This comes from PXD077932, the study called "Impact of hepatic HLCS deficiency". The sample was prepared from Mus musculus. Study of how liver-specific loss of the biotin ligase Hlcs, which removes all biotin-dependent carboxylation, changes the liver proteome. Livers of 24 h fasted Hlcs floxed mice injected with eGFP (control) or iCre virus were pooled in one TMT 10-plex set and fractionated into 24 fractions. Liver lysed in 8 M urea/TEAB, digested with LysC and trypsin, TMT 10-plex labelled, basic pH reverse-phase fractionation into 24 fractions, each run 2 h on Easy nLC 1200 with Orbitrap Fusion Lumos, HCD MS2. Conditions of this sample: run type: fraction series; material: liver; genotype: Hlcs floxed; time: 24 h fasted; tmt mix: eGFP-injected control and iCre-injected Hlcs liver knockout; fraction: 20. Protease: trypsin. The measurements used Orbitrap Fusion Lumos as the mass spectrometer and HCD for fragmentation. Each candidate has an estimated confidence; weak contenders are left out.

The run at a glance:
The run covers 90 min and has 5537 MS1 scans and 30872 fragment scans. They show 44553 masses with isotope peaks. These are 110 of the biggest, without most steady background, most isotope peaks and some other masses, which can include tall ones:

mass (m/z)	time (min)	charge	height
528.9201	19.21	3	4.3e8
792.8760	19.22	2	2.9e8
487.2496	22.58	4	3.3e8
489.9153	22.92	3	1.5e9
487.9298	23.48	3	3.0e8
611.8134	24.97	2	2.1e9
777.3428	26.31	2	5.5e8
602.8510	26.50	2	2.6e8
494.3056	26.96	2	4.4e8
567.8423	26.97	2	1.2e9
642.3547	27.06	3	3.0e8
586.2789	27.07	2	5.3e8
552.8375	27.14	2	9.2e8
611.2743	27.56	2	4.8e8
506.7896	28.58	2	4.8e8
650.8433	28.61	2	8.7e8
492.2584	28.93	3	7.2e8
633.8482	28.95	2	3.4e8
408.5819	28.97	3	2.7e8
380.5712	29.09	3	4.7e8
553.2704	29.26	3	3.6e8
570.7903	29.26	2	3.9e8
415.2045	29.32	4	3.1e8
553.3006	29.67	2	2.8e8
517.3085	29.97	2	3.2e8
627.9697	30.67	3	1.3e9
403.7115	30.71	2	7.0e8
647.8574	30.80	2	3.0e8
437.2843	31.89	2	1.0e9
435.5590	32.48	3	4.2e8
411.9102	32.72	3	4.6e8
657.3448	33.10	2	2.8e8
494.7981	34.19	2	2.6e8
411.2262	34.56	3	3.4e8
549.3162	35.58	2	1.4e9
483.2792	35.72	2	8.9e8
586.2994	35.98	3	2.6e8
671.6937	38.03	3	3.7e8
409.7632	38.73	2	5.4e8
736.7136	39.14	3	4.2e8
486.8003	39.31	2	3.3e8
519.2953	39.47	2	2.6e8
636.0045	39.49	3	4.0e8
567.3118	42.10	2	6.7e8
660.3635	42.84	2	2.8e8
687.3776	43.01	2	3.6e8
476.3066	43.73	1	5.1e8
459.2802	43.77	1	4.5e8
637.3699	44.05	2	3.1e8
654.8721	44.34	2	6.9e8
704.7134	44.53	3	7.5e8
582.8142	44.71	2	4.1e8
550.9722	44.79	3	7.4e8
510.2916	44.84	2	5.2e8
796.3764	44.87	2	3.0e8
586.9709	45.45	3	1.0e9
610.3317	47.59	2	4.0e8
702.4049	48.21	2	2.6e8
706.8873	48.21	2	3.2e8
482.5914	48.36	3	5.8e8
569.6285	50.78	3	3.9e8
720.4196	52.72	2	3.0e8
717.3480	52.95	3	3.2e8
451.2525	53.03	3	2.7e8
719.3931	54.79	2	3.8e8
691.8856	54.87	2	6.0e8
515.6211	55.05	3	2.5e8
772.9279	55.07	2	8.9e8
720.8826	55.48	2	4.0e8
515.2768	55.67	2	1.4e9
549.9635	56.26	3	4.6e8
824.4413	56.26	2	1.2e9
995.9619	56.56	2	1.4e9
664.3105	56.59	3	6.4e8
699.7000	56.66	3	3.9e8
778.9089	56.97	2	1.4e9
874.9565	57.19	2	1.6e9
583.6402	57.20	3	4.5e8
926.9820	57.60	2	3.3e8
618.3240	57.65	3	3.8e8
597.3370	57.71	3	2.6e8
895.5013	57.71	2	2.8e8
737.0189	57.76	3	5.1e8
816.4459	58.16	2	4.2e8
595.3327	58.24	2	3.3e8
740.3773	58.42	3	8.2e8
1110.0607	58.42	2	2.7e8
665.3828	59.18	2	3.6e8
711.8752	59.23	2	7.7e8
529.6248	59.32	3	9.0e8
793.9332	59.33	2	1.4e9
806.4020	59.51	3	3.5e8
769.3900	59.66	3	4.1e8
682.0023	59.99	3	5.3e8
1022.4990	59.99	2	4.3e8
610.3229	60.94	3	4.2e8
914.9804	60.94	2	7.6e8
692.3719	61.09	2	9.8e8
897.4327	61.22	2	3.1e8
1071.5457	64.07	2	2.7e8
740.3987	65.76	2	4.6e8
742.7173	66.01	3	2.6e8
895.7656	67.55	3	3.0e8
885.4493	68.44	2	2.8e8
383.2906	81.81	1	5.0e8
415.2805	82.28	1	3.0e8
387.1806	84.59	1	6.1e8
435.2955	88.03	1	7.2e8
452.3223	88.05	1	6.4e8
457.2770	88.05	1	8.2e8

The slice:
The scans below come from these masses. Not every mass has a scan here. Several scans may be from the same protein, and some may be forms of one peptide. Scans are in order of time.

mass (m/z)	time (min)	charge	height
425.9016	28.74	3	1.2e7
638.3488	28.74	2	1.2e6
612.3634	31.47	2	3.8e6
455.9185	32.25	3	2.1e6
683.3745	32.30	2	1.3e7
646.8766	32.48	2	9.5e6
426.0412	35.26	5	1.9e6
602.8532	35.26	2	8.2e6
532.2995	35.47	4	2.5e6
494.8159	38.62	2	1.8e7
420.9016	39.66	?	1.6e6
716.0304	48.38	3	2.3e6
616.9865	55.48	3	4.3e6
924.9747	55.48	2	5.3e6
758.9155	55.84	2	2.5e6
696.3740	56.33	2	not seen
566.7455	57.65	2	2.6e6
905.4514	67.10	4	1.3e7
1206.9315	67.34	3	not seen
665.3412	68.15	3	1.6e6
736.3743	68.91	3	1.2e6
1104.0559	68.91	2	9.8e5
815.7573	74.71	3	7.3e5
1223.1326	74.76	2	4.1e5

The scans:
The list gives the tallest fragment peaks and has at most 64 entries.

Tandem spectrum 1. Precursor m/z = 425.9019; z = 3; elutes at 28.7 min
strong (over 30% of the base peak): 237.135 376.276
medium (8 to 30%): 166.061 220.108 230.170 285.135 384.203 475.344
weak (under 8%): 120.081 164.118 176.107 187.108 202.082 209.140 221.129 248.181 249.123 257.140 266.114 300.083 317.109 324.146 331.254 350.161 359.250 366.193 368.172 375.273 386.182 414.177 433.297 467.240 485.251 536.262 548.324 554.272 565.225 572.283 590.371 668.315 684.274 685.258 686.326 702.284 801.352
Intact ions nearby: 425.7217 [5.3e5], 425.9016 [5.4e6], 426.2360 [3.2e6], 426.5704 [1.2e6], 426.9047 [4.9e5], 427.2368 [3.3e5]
Assignments:
* 376.28 = y1
* 237.14 = b2
* 384.20 = b3
* 475.34 = y2
* 230.17 = whole tag
* 285.14 = int(HF)
* 209.14 = a2
* 590.37 = y3
* 485.25 = b4
* 257.14 = int(HF-CO)
* 554.27 = b5-H2O
* 120.08 = immonium F
* 467.24 = b4-H2O
* 359.25 = y1-NH3
* 801.35 = b7
* 366.19 = b3-H2O
* 249.12 = int(FT)
* 221.13 = int(FT-CO)
* 386.18 = int(HFT)
* 317.11 = int(SND)
* 572.28 = b5
* 202.08 = int(SN)
* 686.33 = b6
* 668.32 = b6-H2O
* 368.17 = int(HFT-H2O)
First choice: VHFTSNDVK(tmt)
Estimated probability: 99%
Also possible: none in contention
Protein: Coxsackievirus and adenovirus receptor homolog (Cxadr, P97792)

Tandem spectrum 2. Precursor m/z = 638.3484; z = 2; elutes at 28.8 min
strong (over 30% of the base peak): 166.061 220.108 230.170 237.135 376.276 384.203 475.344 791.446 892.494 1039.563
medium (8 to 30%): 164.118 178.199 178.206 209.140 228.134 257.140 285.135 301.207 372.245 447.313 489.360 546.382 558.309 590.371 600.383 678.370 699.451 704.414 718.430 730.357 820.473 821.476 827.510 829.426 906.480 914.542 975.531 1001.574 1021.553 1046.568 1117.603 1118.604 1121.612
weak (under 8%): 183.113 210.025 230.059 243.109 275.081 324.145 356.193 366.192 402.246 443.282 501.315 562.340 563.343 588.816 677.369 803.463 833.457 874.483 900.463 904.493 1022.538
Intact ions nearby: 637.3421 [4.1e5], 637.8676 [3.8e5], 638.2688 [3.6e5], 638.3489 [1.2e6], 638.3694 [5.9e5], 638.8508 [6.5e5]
Same neutral mass as scan 1, at another charge and at about the same time. Shared peaks include scan 1's b2, b3, y1, y2 and y3.
Assignments:
* 237.14 = b2
* 376.28 = y1
* 1039.56 = y7
* 892.49 = y6
* 475.34 = y2
* 230.17 = whole tag
* 791.45 = y5
* 384.20 = b3
* 285.14 = int(HF)
* 209.14 = a2
* 704.41 = y4
* 590.37 = y3
* 257.14 = int(HF-CO)
* 1021.55 = y7-H2O
* 588.82 = y8(2+)
* 874.48 = y6-H2O
* 1022.54 = y7-NH3
* 366.19 = b3-H2O
First choice: VHFTSNDVK(tmt)
Estimated probability: 99%
Also possible: none in contention
Protein: Coxsackievirus and adenovirus receptor homolog (Cxadr, P97792)

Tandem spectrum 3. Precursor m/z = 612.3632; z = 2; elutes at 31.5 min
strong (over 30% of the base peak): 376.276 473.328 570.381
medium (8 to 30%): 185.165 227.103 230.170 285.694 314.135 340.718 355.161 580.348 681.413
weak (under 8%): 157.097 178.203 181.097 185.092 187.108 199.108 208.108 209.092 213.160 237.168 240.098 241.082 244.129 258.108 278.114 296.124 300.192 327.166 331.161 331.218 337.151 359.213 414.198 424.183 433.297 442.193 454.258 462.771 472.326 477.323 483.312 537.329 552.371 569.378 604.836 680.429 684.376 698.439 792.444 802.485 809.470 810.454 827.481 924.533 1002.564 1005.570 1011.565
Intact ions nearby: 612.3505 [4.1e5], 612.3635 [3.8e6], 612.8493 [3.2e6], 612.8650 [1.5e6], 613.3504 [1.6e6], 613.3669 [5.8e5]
Assignments:
* 570.38 = y3
* 473.33 = y2
* 376.28 = y1
* 355.16 = int(PEQ)
* 227.10 = int(PE)
* 681.41 = y4-NH3
* 185.17 = a2
* 314.14 = int(SPE)
* 230.17 = whole tag
* 213.16 = b2
* 924.53 = y6
* 185.09 = int(SP)
* 199.11 = int(PE-CO)
* 442.19 = int(SPEQ)
* 552.37 = y3-H2O
* 157.10 = int(SP-CO)
* 296.12 = int(SPE-H2O)
* 680.43 = y4-H2O
* 698.44 = y4
* 827.48 = y5
* 1011.57 = y7
* 258.11 = int(EQ)
* 300.19 = b3
* 209.09 = int(PE-H2O)
* 809.47 = y5-H2O
* 240.10 = int(EQ-H2O)
* 454.26 = y6-NH3(2+)
* 462.77 = y6(2+)
* 810.45 = y5-NH3
* 337.15 = int(PEQ-H2O)
* 187.11 = int(VS)
First choice: LVSPEQPPK(tmt)
Estimated probability: 99%
Also possible: none in contention
Protein: Band 4.1-like protein 2 (Epb41l2, O70318)

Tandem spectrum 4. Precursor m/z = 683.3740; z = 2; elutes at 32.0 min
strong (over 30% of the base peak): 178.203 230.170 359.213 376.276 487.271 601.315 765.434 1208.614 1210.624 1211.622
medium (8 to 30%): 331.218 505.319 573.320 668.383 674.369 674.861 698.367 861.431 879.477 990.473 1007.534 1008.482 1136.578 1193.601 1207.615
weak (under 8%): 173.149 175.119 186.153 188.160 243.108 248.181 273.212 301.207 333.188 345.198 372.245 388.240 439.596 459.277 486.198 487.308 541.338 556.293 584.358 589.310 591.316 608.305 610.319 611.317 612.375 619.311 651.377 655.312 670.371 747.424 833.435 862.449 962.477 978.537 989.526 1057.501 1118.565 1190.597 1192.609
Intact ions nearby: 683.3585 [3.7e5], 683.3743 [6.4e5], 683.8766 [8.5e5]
Assignments:
* 765.43 = y4
* 230.17 = whole tag
* 601.32 = b3
* 376.28 = y1
* 359.21 = b1
* 487.27 = b2
* 990.47 = b6
* 879.48 = y5
* 573.32 = a3
* 331.22 = a1
* 505.32 = y2
* 674.86 = p-NH3(2+)
* 1007.53 = y6
* 861.43 = b5
* 668.38 = y3
* 674.37 = p-H2O(2+)
* 698.37 = b4
* 459.28 = a2
* 833.44 = a5
* 962.48 = a6
* 862.45 = y5-NH3
* 989.53 = y6-H2O
* 243.11 = int(QN)
* 487.31 = y2-H2O
* 747.42 = y4-H2O
* 670.37 = a4
First choice: (tmt)-EQNPYEK(tmt)
Estimated probability: 99%
Also possible: none in contention
Protein: Pituitary tumor-transforming gene 1 protein-interacting protein (Pttg1ip, Q8R143)

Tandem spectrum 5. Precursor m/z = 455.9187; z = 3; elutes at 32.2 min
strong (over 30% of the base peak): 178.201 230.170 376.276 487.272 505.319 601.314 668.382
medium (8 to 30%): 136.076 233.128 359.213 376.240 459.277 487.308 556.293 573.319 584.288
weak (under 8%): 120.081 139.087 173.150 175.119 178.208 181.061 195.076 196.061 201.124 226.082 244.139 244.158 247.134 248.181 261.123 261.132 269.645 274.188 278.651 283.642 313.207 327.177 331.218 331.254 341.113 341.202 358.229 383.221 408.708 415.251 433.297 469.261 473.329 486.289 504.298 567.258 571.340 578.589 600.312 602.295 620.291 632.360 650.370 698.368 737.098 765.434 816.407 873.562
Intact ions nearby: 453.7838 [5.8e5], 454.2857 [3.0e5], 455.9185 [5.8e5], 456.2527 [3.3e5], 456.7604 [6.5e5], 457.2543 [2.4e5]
The same neutral mass as scan 4, at another charge and at about the same time. Shared peaks include scan 4's b1, b2, b3, b4, y1, y2, y3 and y4.
Assignments:
* 601.31 = b3
* 505.32 = y2
* 487.27 = b2
* 376.28 = y1
* 668.38 = y3
* 230.17 = whole tag
* 573.32 = a3
* 359.21 = b1
* 487.31 = y2-H2O
* 233.13 = int(PY-CO)
* 459.28 = a2
* 136.08 = immonium Y
* 584.29 = b3-NH3
* 331.22 = a1
* 765.43 = y4
* 469.26 = b2-H2O
* 650.37 = y3-H2O
* 244.16 = y2-H2O(2+)
* 261.12 = int(PY)
* 383.22 = y4(2+)
* 698.37 = b4
First choice: (tmt)-EQNPYEK(tmt)
Estimated probability: 99%
Also possible: none in contention
Protein: Pituitary tumor-transforming gene 1 protein-interacting protein (Pttg1ip, Q8R143)

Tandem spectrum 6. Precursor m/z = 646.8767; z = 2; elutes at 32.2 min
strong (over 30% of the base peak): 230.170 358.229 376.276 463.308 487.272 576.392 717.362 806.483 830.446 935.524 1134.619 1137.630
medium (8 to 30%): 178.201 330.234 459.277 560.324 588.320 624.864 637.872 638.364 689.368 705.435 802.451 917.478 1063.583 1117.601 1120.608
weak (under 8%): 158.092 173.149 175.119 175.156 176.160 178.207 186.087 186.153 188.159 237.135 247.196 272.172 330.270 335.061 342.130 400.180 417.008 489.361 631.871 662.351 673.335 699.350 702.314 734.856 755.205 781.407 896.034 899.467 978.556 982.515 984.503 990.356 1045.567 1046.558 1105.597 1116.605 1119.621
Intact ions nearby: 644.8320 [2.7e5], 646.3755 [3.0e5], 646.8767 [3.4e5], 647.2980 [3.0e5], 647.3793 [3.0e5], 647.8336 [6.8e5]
Assignments:
* 230.17 = whole tag
* 717.36 = b4
* 463.31 = y2
* 487.27 = b2
* 806.48 = y5
* 830.45 = b5
* 935.52 = y6
* 358.23 = b1
* 576.39 = y3
* 376.28 = y1
* 638.36 = p-NH3(2+)
* 330.23 = a1
* 705.44 = y4
* 588.32 = b3
* 459.28 = a2
* 689.37 = a4
* 917.48 = b6
* 637.87 = p-H2O(2+)
* 802.45 = a5
* 560.32 = a3
* 699.35 = b4-H2O
* 899.47 = b6-H2O
First choice: (tmt)-QETEISK(tmt)
Estimated probability: 99%
Also possible: none in contention
Protein: Protein 4.1 (Epb41, B6ZHC8)

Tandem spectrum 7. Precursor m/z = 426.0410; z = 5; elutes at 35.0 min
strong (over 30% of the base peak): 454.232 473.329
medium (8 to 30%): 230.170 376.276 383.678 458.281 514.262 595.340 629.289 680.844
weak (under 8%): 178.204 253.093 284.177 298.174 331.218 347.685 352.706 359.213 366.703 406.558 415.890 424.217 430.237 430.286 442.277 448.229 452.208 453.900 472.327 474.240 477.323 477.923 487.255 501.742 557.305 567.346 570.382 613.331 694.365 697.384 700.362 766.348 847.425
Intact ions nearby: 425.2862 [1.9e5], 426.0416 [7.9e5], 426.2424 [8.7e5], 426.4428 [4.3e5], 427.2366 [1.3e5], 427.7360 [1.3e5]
Assignments:
* 454.23 = b9(3+)
* 473.33 = y2
* 595.34 = b3
* 376.28 = y1
* 458.28 = b2
* 514.26 = int(DIRE)
* 230.17 = whole tag
* 680.84 = b9(2+)
* 359.21 = b1
* 424.22 = b5(2+)
* 567.35 = a3
* 487.26 = b10(3+)
* 430.29 = a2
* 298.17 = b3(2+)
* 253.09 = int(HD)
* 366.70 = b4(2+)
* 847.43 = b5
* 415.89 = b8(3+)
* 570.38 = y3
* 331.22 = a1
First choice: (tmt)-EVHHDIREDVPPPK(tmt)
Estimated probability: 99%
Also possible: none in contention
Protein: Coxsackievirus and adenovirus receptor homolog (Cxadr, P97792)

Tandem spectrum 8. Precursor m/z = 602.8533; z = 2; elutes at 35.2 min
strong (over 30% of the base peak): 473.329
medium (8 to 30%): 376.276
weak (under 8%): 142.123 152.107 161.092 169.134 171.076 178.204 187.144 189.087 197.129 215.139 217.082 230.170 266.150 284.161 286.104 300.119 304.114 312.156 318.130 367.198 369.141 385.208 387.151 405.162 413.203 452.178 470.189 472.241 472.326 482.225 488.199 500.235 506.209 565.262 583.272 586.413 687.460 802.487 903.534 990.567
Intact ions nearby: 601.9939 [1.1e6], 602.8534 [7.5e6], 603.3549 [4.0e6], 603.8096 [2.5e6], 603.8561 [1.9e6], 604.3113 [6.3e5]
Assignments:
* 473.33 = y2
* 376.28 = y1
* 230.17 = whole tag
* 187.14 = a2
* 586.41 = y3
* 687.46 = y4
* 405.16 = int(TSTD)
* 197.13 = b2-H2O
* 215.14 = b2
* 802.49 = y5
* 284.16 = b3-H2O
* 300.12 = int(TDT-H2O)
* 189.09 = int(TS)
* 990.57 = y7
* 171.08 = int(TS-H2O)
* 217.08 = int(TD)
* 286.10 = int(STD-H2O)
* 903.53 = y6
* 500.24 = b5-H2O
* 318.13 = int(TDT)
* 385.21 = b4-H2O
* 304.11 = int(STD)
* 161.09 = int(TS-CO)
First choice: LTSTDTIPK(tmt)
Estimated probability: 99%
Also possible: none in contention
Protein: Protein 4.1 (Epb41, B6ZHC8)

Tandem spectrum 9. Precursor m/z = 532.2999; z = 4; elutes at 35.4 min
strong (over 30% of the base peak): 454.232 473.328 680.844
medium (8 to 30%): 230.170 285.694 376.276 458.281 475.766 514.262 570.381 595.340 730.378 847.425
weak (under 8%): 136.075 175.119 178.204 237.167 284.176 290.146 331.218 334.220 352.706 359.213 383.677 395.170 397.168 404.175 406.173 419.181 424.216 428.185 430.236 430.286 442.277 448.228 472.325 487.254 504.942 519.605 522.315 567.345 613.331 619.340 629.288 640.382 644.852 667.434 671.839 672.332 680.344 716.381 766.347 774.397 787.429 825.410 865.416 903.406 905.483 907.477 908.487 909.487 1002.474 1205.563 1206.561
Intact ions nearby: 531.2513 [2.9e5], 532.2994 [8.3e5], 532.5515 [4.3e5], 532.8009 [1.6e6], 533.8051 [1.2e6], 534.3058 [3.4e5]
Same neutral mass as scan 7, in a different charge state and at about the same time. Shared peaks include that scan's b5, b5(2+), b9(2+), b9(3+), b10(3+), y1, y2 and y3.
Assignments:
* 680.84 = b9(2+)
* 473.33 = y2
* 454.23 = b9(3+)
* 376.28 = y1
* 730.38 = b10(2+)
* 570.38 = y3
* 847.43 = b5
* 514.26 = int(DIRE)
* 595.34 = b3
* 285.69 = y3(2+)
* 458.28 = b2
* 230.17 = whole tag
* 359.21 = b1
* 667.43 = y4
* 424.22 = b5(2+)
* 672.33 = b9-NH3(2+)
* 567.35 = a3
* 334.22 = y4(2+)
* 519.61 = b11(3+)
* 487.25 = b10(3+)
* 671.84 = b9-H2O(2+)
* 430.29 = a2
* 331.22 = a1
* 640.38 = y9(2+)
* 237.17 = y2(2+)
First choice: (tmt)-EVHHDIREDVPPPK(tmt)
Estimated probability: 99%
Also possible: none in contention
Protein: Coxsackievirus and adenovirus receptor homolog (Cxadr, P97792)

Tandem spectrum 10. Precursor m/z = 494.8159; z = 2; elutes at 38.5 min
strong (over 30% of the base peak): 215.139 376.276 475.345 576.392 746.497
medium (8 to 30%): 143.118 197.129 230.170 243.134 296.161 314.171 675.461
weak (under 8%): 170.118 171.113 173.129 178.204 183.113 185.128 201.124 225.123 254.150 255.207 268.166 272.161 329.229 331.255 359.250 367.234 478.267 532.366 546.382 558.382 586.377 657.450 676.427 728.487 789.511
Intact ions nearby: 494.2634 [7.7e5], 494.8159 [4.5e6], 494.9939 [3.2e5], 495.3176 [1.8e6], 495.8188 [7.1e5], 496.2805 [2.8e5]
Assignments:
* 576.39 = y3
* 376.28 = y1
* 215.14 = a2
* 746.50 = y5
* 243.13 = b2
* 230.17 = whole tag
* 143.12 = int(LG-CO)
* 225.12 = b2-H2O
* 173.13 = int(IS-CO)
* 201.12 = int(IS)
* 272.16 = a3
* 171.11 = int(LG)
* 558.38 = y3-H2O
* 728.49 = y5-H2O
* 183.11 = int(IS-H2O)
* 359.25 = y1-NH3
First choice: ELGISIK(tmt)
Estimated probability: 60%
Also possible: something else (40%)
Protein: Small ribosomal subunit protein uS10m (Mrps10, Q80ZK0) (or a close relative), if the peptide is right

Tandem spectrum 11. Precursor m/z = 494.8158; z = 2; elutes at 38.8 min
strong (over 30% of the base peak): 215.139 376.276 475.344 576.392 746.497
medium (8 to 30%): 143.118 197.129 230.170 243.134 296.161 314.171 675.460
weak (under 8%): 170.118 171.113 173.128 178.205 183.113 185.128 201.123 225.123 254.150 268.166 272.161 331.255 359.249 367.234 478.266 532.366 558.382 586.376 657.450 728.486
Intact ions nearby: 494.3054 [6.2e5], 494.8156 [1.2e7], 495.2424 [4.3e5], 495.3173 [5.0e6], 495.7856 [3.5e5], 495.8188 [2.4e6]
Assignments:
* 576.39 = y3
* 376.28 = y1
* 215.14 = a2
* 746.50 = y5
* 243.13 = b2
* 230.17 = whole tag
* 143.12 = int(LG-CO)
* 225.12 = b2-H2O
* 173.13 = int(IS-CO)
* 201.12 = int(IS)
* 171.11 = int(LG)
* 272.16 = a3
* 558.38 = y3-H2O
* 728.49 = y5-H2O
* 183.11 = int(IS-H2O)
* 359.25 = y1-NH3
First choice: ELGISIK(tmt)
Estimated probability: 65%
Also possible: something else (35%)
Protein: Small ribosomal subunit protein uS10m (Mrps10, Q80ZK0) (or a close relative), if the peptide is right

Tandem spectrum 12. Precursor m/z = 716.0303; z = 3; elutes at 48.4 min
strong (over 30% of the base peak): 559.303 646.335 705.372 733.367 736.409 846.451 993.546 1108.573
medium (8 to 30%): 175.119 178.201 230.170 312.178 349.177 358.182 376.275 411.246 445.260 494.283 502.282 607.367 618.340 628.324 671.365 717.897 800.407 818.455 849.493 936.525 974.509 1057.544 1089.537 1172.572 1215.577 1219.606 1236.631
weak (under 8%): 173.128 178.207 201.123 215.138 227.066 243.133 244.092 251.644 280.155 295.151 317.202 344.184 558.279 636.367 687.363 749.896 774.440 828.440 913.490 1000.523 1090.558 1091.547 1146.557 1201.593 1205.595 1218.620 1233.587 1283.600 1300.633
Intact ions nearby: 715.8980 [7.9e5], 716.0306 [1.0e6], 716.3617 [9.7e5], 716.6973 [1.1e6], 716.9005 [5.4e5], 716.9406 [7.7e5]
Assignments:
* 733.37 = b6
* 1108.57 = y10-CH4SO
* 993.55 = y9-CH4SO
* 846.45 = b7
* 646.34 = b5
* 736.41 = y6-CH4SO
* 705.37 = a6
* 559.30 = b4
* 607.37 = y5-CH4SO
* 849.49 = y7-CH4SO
* 818.46 = a7
* 175.12 = y1
* 800.41 = y6
* 1236.63 = y11-CH4SO
* 312.18 = y2
* 936.53 = y8-CH4SO
* 230.17 = whole tag
* 1172.57 = y10
* 1089.54 = b9
* 628.32 = b5-H2O
* 618.34 = a5
* 1057.54 = y9
* 671.37 = y5
* 494.28 = y4-CH4SO
* 974.51 = b8
* 502.28 = b3
* 445.26 = b2
* 411.25 = y3
* 1215.58 = b11-H2O
* 828.44 = b7-H2O
* 913.49 = y7
* 173.13 = int(SL-CO)
* 1233.59 = b11
* 317.20 = b1
* 244.09 = int(QD)
* 243.13 = int(LE)
* 295.15 = y2-NH3
* 1205.60 = a11
* 1146.56 = b10
* 1000.52 = y8
* 558.28 = y4
* 1283.60 = y11-NH3
* 201.12 = int(SL)
* 1300.63 = y11
* 215.14 = int(LE-CO)
First choice: (tmt)-SQGGSSLQDGSLELM(ox)VHR
Estimated probability: 99%
Also possible: none in contention
Protein: Lysosomal alpha-mannosidase (Man2b1, O09159)

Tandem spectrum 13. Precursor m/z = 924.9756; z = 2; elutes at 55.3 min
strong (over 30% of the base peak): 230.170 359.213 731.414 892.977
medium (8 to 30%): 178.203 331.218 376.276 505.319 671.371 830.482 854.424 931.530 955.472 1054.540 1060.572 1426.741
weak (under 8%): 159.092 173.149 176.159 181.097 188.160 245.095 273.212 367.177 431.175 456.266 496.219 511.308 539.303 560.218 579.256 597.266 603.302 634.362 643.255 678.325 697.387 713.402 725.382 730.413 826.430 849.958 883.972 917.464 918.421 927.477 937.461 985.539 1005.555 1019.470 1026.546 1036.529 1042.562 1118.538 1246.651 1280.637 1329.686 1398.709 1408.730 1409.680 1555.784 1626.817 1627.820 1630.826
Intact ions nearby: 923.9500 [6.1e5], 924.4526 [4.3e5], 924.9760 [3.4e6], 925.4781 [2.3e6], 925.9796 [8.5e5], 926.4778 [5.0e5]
Assignments:
* 731.41 = y4
* 892.98 = p-CH4SO(2+)
* 359.21 = b1
* 230.17 = whole tag
* 331.22 = a1
* 376.28 = y1
* 955.47 = b6-CH4SO
* 1426.74 = y10-CH4SO
* 1054.54 = b7-CH4SO
* 830.48 = y5
* 931.53 = y6
* 505.32 = y2
* 854.42 = b5-CH4SO
* 1060.57 = y7
* 1246.65 = y8
* 245.10 = int(PM(ox))
* 539.30 = b3-CH4SO
* 1019.47 = b6
* 725.38 = b4-CH4SO
* 456.27 = b2
* 1042.56 = y7-H2O
* 1329.69 = y9-CH4SO
* 1118.54 = b7
* 159.09 = immonium W
* 1280.64 = b9-CH4SO
* 634.36 = y3
* 560.22 = int(PM(ox)WE)
* 918.42 = b5
* 431.18 = int(PM(ox)W)
* 603.30 = b3
* 1409.68 = b10-CH4SO
* 713.40 = y4-H2O
First choice: (tmt)-EPM(ox)WETVPEEK(tmt)
Estimated probability: 99%
Also possible: none in contention
Protein: Small ribosomal subunit protein uS10m (Mrps10, Q80ZK0)

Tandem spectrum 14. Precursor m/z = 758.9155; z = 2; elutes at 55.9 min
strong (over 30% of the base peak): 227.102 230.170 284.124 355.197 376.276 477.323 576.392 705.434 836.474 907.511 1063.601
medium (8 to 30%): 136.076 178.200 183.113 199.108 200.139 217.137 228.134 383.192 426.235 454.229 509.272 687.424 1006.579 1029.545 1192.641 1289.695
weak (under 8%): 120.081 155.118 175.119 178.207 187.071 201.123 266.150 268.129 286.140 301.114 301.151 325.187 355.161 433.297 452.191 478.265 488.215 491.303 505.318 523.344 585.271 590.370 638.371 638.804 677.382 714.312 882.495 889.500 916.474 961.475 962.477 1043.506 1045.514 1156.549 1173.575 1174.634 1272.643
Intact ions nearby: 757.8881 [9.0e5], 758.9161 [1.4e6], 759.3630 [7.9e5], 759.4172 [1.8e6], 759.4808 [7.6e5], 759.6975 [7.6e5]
Assignments:
* 907.51 = y6
* 836.47 = y5
* 705.43 = y4
* 477.32 = y2
* 376.28 = y1
* 576.39 = y3
* 284.12 = int(PEG)
* 1063.60 = y8
* 230.17 = whole tag
* 227.10 = int(PE)
* 200.14 = a2
* 383.19 = int(PEGV)
* 1289.70 = y10
* 199.11 = int(PE-CO)
* 426.24 = a4
* 454.23 = b4
* 183.11 = int(VT-H2O)
* 1006.58 = y7
* 1192.64 = y9
* 228.13 = b2
* 687.42 = y4-H2O
* 187.07 = int(EG)
* 889.50 = y6-H2O
* 286.14 = int(EGV)
* 325.19 = b3
* 268.13 = int(EGV-H2O)
* 201.12 = int(VT)
* 585.27 = int(PEGVAM)
* 1174.63 = y9-H2O
First choice: NLPEGVAMEVTK(tmt)
Estimated probability: 99%
Also possible: none in contention
Protein: Small ribosomal subunit protein uS10m (Mrps10, Q80ZK0)

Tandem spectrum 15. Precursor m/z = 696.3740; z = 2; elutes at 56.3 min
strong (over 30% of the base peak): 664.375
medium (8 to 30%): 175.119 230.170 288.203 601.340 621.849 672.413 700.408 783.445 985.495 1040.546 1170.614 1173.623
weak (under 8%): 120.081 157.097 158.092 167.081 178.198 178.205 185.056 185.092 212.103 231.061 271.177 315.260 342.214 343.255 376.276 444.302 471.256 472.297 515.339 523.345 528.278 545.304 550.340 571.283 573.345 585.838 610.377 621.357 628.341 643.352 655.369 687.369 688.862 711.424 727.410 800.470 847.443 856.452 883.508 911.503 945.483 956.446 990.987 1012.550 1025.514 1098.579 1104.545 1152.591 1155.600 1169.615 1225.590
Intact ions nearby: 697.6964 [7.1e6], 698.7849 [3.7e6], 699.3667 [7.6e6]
Assignments:
* 664.38 = p-CH4SO(2+)
* 672.41 = a4
* 601.34 = b3
* 700.41 = b4
* 230.17 = whole tag
* 288.20 = y2
* 1040.55 = b7-CH4SO
* 985.50 = y8-CH4SO
* 175.12 = y1
* 783.45 = b5-CH4SO
* 472.30 = b2
* 911.50 = b6-CH4SO
* 727.41 = y6-CH4SO
* 856.45 = y7-CH4SO
* 343.26 = b1
* 315.26 = a1
* 573.35 = a3
* 528.28 = y4-NH3
* 628.34 = y5-CH4SO
* 271.18 = y2-NH3
* 158.09 = y1-NH3
* 847.44 = b5
* 444.30 = a2
* 545.30 = y4
* 1104.55 = b7
* 687.37 = p-H2O(2+)
First choice: (tmt)-LEEVM(ox)QELR
Estimated probability: 99%
Also possible: none in contention
Protein: Coronin-1B (Coro1b, Q9WUM3)

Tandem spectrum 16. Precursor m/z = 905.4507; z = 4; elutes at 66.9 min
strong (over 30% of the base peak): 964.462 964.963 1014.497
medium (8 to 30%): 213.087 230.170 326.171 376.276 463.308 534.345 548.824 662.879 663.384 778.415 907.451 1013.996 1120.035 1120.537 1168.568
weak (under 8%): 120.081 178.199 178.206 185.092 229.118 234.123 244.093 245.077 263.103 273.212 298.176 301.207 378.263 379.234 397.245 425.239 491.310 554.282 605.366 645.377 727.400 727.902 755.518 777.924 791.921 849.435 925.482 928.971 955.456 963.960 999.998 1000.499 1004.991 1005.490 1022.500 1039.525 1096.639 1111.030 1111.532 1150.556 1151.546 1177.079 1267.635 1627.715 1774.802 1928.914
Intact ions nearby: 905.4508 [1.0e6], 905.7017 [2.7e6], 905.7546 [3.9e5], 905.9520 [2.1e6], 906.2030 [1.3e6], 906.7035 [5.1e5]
Assignments:
* 964.96 = b13(2+) iso1
* 964.46 = b13(2+)
* 1014.50 = b14(2+) iso1
* 663.38 = y4
* 1014.00 = b14(2+)
* 778.42 = y5
* 213.09 = int(PD)
* 463.31 = y2
* 1120.54 = b16(2+) iso1
* 534.35 = y3
* 548.82 = b6(2+)
* 662.88 = b8(2+)
* 326.17 = int(PDL)
* 376.28 = y1
* 230.17 = whole tag
* 1168.57 = y8
* 1120.04 = b16(2+)
* 1039.53 = y7
* 849.44 = b11(2+)
* 925.48 = y6
* 301.21 = b1
* 727.90 = b9(2+) iso1
* 727.40 = b9(2+)
* 791.92 = b10(2+)
* 955.46 = b13-H2O(2+)
* 605.37 = b7(2+)
* 1151.55 = y8-NH3
* 755.52 = b3
* 645.38 = y4-H2O
* 1005.49 = b14-NH3(2+)
* 378.26 = b3(2+)
* 491.31 = b5(2+)
* 120.08 = immonium F
* 1150.56 = y8-H2O
* 185.09 = int(PD-CO)
* 1096.64 = b6
* 425.24 = int(VPDL)
* 273.21 = a1
* 1111.53 = b16-NH3(2+)
* 1022.50 = y7-NH3
* 1267.64 = y9
* 1004.99 = b14-H2O(2+)
* 229.12 = int(DI)
* 554.28 = int(PDLVE)
* 245.08 = int(ED)
* 244.09 = int(EN)
* 1111.03 = b16-H2O(2+)
* 263.10 = int(FD)
First choice: (tmt)-APK(tmt)PEDIDEEDDDVPDLVENFDEASK(tmt)
Estimated probability: 99%
Also possible: none in contention
Protein: Transcription factor BTF3 homolog 4 (Btf3l4, Q9CQH7)

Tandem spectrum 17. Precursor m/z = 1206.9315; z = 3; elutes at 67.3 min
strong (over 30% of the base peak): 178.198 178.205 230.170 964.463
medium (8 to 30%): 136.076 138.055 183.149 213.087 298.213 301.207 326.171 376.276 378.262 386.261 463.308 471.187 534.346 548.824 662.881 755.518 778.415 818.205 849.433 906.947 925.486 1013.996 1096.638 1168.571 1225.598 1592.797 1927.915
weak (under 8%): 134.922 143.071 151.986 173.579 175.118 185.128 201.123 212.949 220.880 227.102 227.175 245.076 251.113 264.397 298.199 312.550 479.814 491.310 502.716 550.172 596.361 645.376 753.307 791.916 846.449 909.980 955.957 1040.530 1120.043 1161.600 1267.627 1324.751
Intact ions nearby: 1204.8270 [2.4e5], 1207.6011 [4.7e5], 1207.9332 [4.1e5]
Same neutral mass as scan 16, at another charge and at about the same time. The peaks in common include scan 16's b16(2+), y1, y2, y3, y5, y6, y8 and y9.
Assignments:
* 964.46 = b13(2+)
* 230.17 = whole tag
* 662.88 = b8(2+)
* 548.82 = b6(2+)
* 376.28 = y1
* 326.17 = int(PDL)
* 1168.57 = y8
* 1592.80 = y12
* 755.52 = b3
* 534.35 = y3
* 906.95 = b12(2+)
* 301.21 = b1
* 213.09 = int(PD)
* 925.49 = y6
* 778.42 = y5
* 1014.00 = b14(2+)
* 1927.92 = b13
* 463.31 = y2
* 1096.64 = b6
* 849.43 = b11(2+)
* 378.26 = b3(2+)
* 1120.04 = b16(2+)
* 955.96 = b13-NH3(2+)
* 491.31 = b5(2+)
* 1324.75 = b8
* 1267.63 = y9
* 645.38 = y4-H2O
* 791.92 = b10(2+)
* 596.36 = b7-H2O(2+)
* 245.08 = int(ED)
* 227.10 = int(PE)
First choice: (tmt)-APK(tmt)PEDIDEEDDDVPDLVENFDEASK(tmt)
Estimated probability: 99%
Also possible: none in contention
Protein: Transcription factor BTF3 homolog 4 (Btf3l4, Q9CQH7)

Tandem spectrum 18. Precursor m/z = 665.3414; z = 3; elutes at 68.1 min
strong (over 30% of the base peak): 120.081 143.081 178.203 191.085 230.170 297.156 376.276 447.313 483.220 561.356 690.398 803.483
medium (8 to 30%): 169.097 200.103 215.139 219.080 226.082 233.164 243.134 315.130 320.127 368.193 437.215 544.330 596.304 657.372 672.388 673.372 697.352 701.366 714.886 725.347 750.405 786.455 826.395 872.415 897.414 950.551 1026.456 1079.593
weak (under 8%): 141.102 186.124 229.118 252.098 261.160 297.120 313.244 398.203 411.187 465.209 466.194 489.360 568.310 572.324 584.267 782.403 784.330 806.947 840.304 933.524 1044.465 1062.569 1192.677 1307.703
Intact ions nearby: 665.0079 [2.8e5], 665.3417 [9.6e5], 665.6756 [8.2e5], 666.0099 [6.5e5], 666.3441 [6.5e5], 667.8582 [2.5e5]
Assignments:
* 561.36 = y3
* 376.28 = y1
* 690.40 = y4
* 120.08 = immonium F
* 447.31 = y2
* 297.16 = int(PAQ)
* 191.09 = a2
* 483.22 = int(PAQAD)
* 230.17 = whole tag
* 803.48 = y5
* 673.37 = y4-NH3
* 219.08 = b2
* 544.33 = y3-NH3
* 950.55 = y6
* 672.39 = y4-H2O
* 233.16 = int(FL-CO)
* 320.13 = b3
* 1079.59 = y7
* 243.13 = int(LE)
* 368.19 = int(PAQA)
* 1026.46 = b10-H2O
* 315.13 = int(QAD)
* 786.46 = y5-NH3
* 596.30 = int(PAQADL)
* 897.41 = b9-H2O
* 169.10 = int(PA)
* 215.14 = int(LE-CO)
* 200.10 = int(AQ)
* 1044.47 = b10
* 933.52 = y6-NH3
* 1307.70 = y9
* 784.33 = b8-H2O
* 141.10 = int(PA-CO)
* 261.16 = int(FL)
* 398.20 = int(TPAQ)
* 1192.68 = y8
* 229.12 = int(DL)
* 1062.57 = y7-NH3
First choice: SMTPAQADLEFLENAK(tmt)
Estimated probability: 99%
Also possible: none in contention
Protein: Protein 4.1 (Epb41, B6ZHC8)

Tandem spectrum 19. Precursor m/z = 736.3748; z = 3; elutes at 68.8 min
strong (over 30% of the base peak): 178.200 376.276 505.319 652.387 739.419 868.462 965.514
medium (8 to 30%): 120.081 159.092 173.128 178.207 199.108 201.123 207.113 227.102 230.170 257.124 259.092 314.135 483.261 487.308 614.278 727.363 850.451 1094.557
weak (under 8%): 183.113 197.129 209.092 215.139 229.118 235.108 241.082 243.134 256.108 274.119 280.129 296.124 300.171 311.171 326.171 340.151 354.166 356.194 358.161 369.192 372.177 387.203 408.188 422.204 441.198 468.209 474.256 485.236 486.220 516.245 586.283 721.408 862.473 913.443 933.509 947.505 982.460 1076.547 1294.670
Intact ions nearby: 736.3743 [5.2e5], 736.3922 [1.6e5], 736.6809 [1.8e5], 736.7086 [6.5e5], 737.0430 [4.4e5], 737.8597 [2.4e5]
Assignments:
* 965.51 = y6
* 739.42 = y4
* 505.32 = y2
* 376.28 = y1
* 652.39 = y3
* 868.46 = y5
* 227.10 = int(EP)
* 199.11 = int(EP-CO)
* 230.17 = whole tag
* 257.12 = b3
* 159.09 = immonium W
* 483.26 = y6(2+)
* 850.45 = y5-H2O
* 259.09 = int(EE)
* 120.08 = immonium F
* 173.13 = int(SL-CO)
* 1094.56 = y7
* 314.14 = int(PES)
* 614.28 = b6
* 487.31 = y2-H2O
* 201.12 = int(SL)
* 727.36 = b7
* 207.11 = int(SF-CO)
* 1076.55 = y7-H2O
* 369.19 = int(IWS-H2O)
* 296.12 = int(PES-H2O)
* 358.16 = int(VEE)
* 229.12 = int(VE)
* 947.51 = y6-H2O
* 356.19 = b4
* 721.41 = y4-H2O
* 474.26 = y6-H2O(2+)
* 256.11 = int(WS-H2O)
* 183.11 = int(SL-H2O)
* 209.09 = int(EP-H2O)
* 241.08 = int(EE-H2O)
* 243.13 = int(EI)
* 274.12 = int(WS)
* 372.18 = int(EEI)
* 913.44 = b8
* 485.24 = b5
* 468.21 = b5-NH3
* 1294.67 = y9
* 982.46 = b9-H2O
* 300.17 = int(IW)
* 215.14 = int(EI-CO)
* 486.22 = int(QVEE)
* 354.17 = int(EEI-H2O)
* 516.25 = int(EIWS)
* 340.15 = int(VEE-H2O)
* 235.11 = int(SF)
* 586.28 = a6
* 387.20 = int(IWS)
First choice: GAQVEEIWSLEPESFEK(tmt)
Estimated probability: 99%
Also possible: none in contention
Protein: Ubiquitin carboxyl-terminal hydrolase isozyme L5 (Uchl5, Q9WUP7)

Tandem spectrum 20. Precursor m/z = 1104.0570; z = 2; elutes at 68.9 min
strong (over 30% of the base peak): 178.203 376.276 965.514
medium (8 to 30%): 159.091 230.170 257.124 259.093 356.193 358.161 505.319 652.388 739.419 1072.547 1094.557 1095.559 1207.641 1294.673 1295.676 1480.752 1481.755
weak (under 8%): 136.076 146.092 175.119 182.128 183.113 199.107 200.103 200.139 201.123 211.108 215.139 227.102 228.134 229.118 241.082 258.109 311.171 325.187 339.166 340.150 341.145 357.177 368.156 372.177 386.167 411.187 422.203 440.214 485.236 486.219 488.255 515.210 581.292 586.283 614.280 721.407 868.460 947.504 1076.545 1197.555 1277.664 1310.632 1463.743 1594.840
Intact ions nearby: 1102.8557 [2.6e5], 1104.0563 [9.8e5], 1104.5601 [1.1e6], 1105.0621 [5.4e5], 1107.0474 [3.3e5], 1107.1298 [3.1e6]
Same neutral mass as scan 19, at another charge and at about the same time. Shared peaks include scan 19's y1, y2, y3, y4, y5, y6, y7 and y9.
Assignments:
* 965.51 = y6
* 376.28 = y1
* 230.17 = whole tag
* 739.42 = y4
* 1295.68 = y9 iso1
* 257.12 = b3
* 1095.56 = y7 iso1
* 1294.67 = y9
* 1094.56 = y7
* 505.32 = y2
* 1207.64 = y8
* 1480.75 = y10
* 652.39 = y3
* 259.09 = int(EE)
* 356.19 = b4
* 159.09 = immonium W
* 358.16 = int(VEE)
* 1076.55 = y7-H2O
* 614.28 = b6
* 229.12 = int(VE)
* 227.10 = int(EP)
* 183.11 = int(SL-H2O)
* 241.08 = int(EE-H2O)
* 485.24 = b5
* 357.18 = int(QVE)
* 868.46 = y5
* 372.18 = int(EEI)
* 947.50 = y6-H2O
* 200.10 = int(AQ)
* 200.14 = int(QV-CO)
* 211.11 = int(VE-H2O)
* 340.15 = int(VEE-H2O)
* 486.22 = int(QVEE)
* 228.13 = int(QV)
* 339.17 = b4-NH3
* 721.41 = y4-H2O
* 201.12 = int(SL)
* 199.11 = int(EP-CO)
* 586.28 = a6
First choice: GAQVEEIWSLEPESFEK(tmt)
Estimated probability: 99%
Also possible: none in contention
Protein: Ubiquitin carboxyl-terminal hydrolase isozyme L5 (Uchl5, Q9WUP7)

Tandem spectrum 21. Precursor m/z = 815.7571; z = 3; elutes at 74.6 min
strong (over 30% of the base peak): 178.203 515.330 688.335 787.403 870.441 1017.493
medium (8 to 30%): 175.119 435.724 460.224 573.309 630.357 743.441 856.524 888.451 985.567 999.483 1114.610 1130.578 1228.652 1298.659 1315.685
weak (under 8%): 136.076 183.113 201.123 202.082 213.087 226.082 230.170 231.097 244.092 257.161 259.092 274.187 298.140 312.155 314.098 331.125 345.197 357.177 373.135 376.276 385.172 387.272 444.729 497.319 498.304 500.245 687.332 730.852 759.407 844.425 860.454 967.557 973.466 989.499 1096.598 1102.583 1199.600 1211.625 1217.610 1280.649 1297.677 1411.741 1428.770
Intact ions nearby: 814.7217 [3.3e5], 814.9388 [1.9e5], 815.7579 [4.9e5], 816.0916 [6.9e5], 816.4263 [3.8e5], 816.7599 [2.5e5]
Assignments:
* 688.34 = b4
* 1017.49 = b7
* 787.40 = b5
* 515.33 = y4
* 870.44 = b6-H2O
* 743.44 = y6
* 856.52 = y7
* 985.57 = y8
* 1315.69 = y11
* 888.45 = b6
* 630.36 = y5
* 1228.65 = y10
* 1130.58 = b8
* 175.12 = y1
* 460.22 = b2
* 1114.61 = y9
* 999.48 = b7-H2O
* 573.31 = b3
* 1298.66 = y11-NH3
* 989.50 = a7
* 274.19 = y2
* 1211.63 = y10-NH3
* 1217.61 = b9
* 244.09 = int(NE)
* 1199.60 = b9-H2O
* 357.18 = int(LDQ)
* 1096.60 = y9-H2O
* 759.41 = a5
* 387.27 = y3
* 373.14 = int(NEE)
* 967.56 = y8-H2O
* 1411.74 = y12-NH3
* 231.10 = int(TE)
* 498.30 = y4-NH3
* 331.13 = int(SNE)
* 1428.77 = y12
* 230.17 = whole tag
* 201.12 = int(VT)
* 345.20 = b1
* 1297.68 = y11-H2O
* 257.16 = y2-NH3
* 202.08 = int(SN)
* 259.09 = int(EE)
* 213.09 = int(TE-H2O)
* 860.45 = a6
* 1102.58 = a8
* 226.08 = int(NE-H2O)
* 497.32 = y4-H2O
* 183.11 = int(VT-H2O)
First choice: (tmt)-DDLDVTELSNEELLDQLVR
Estimated probability: 99%
Also possible: none in contention
Protein: Lamina-associated polypeptide 2, isoforms alpha/zeta (Tmpo, Q61033)

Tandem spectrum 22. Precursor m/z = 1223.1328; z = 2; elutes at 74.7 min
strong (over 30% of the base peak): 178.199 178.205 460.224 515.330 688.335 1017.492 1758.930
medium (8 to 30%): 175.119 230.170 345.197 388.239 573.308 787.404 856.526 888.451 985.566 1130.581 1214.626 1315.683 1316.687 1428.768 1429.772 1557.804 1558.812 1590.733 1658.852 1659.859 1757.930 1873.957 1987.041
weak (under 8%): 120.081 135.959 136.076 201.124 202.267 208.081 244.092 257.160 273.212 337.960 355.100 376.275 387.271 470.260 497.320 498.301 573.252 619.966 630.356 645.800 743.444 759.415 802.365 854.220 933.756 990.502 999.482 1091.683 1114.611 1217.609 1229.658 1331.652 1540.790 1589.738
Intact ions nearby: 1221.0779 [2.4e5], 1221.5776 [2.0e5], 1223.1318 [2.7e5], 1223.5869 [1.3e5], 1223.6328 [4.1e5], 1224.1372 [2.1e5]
The same neutral mass as scan 21, in a different charge state and at about the same time. Recurring here: that scan's y4, y5, y6, y7, y8, y9, y11 and y12.
Assignments:
* 688.34 = b4
* 515.33 = y4
* 460.22 = b2
* 1017.49 = b7
* 787.40 = b5
* 175.12 = y1
* 1316.69 = y11 iso1
* 1214.63 = p-NH3(2+)
* 345.20 = b1
* 230.17 = whole tag
* 1429.77 = y12 iso1
* 888.45 = b6
* 1558.81 = y13 iso1
* 1428.77 = y12
* 1315.68 = y11
* 1658.85 = y14
* 573.31 = b3
* 856.53 = y7
* 985.57 = y8
* 1557.80 = y13
* 1130.58 = b8
* 1757.93 = y15
* 1590.73 = b12 iso1
* 999.48 = b7-H2O
* 1589.74 = b12
* 497.32 = y4-H2O
* 498.30 = y4-NH3
* 630.36 = y5
* 1540.79 = y13-NH3
* 1114.61 = y9
* 244.09 = int(NE)
* 257.16 = y2-NH3
* 1331.65 = b10
* 387.27 = y3
* 1217.61 = b9
* 743.44 = y6
* 470.26 = int(LLDQ)
* 201.12 = int(VT)
First choice: (tmt)-DDLDVTELSNEELLDQLVR
Estimated probability: 99%
Also possible: none in contention
Protein: Lamina-associated polypeptide 2, isoforms alpha/zeta (Tmpo, Q61033)

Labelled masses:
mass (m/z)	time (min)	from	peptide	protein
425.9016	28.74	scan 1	VHFTSNDVK(tmt)	Cxadr
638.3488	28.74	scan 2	VHFTSNDVK(tmt)	Cxadr
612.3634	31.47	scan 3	LVSPEQPPK(tmt)	Epb41l2
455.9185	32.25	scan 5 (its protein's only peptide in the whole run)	(tmt)-EQNPYEK(tmt)	Pttg1ip (rests on one peptide)
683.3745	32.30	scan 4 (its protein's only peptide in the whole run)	(tmt)-EQNPYEK(tmt)	Pttg1ip (rests on one peptide)
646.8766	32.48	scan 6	(tmt)-QETEISK(tmt)	Epb41
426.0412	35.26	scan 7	(tmt)-EVHHDIREDVPPPK(tmt)	Cxadr
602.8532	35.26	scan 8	LTSTDTIPK(tmt)	Epb41
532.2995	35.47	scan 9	(tmt)-EVHHDIREDVPPPK(tmt)	Cxadr
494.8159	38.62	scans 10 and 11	ELGISIK(tmt) (uncertain)	Mrps10 (or a close relative), if the peptide is right
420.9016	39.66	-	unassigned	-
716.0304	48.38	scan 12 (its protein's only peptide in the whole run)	(tmt)-SQGGSSLQDGSLELM(ox)VHR	Man2b1 (rests on one peptide)
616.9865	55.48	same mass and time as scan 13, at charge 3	(tmt)-EPM(ox)WETVPEEK(tmt)	Mrps10
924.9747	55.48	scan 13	(tmt)-EPM(ox)WETVPEEK(tmt)	Mrps10
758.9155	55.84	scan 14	NLPEGVAMEVTK(tmt)	Mrps10
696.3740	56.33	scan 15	(tmt)-LEEVM(ox)QELR	Coro1b
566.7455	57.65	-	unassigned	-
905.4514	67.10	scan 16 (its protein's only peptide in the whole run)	(tmt)-APK(tmt)PEDIDEEDDDVPDLVENFDEASK(tmt)	Btf3l4 (rests on one peptide)
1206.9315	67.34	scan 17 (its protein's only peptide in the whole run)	(tmt)-APK(tmt)PEDIDEEDDDVPDLVENFDEASK(tmt)	Btf3l4 (rests on one peptide)
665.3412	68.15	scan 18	SMTPAQADLEFLENAK(tmt)	Epb41
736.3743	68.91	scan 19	GAQVEEIWSLEPESFEK(tmt)	Uchl5
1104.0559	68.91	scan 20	GAQVEEIWSLEPESFEK(tmt)	Uchl5
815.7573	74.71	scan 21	(tmt)-DDLDVTELSNEELLDQLVR	Tmpo
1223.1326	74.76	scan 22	(tmt)-DDLDVTELSNEELLDQLVR	Tmpo

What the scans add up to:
- Scans 1, 2, 7 and 9: 2 peptides of Coxsackievirus and adenovirus receptor homolog (Cxadr, P97792). These scans cover residues 91-99 and 272-285 of its 365 residues.
- Scans 6, 8 and 18: 3 peptides of Protein 4.1 (Epb41, B6ZHC8). These scans cover residues 377-392, 490-498 and 816-822 of its 823 residues.
- Scans 13 and 14: 2 peptides of Small ribosomal subunit protein uS10m (Mrps10, Q80ZK0). These scans cover residues 122-133 and 145-155 of its 160 residues. Scans 10 and 11 may belong here too.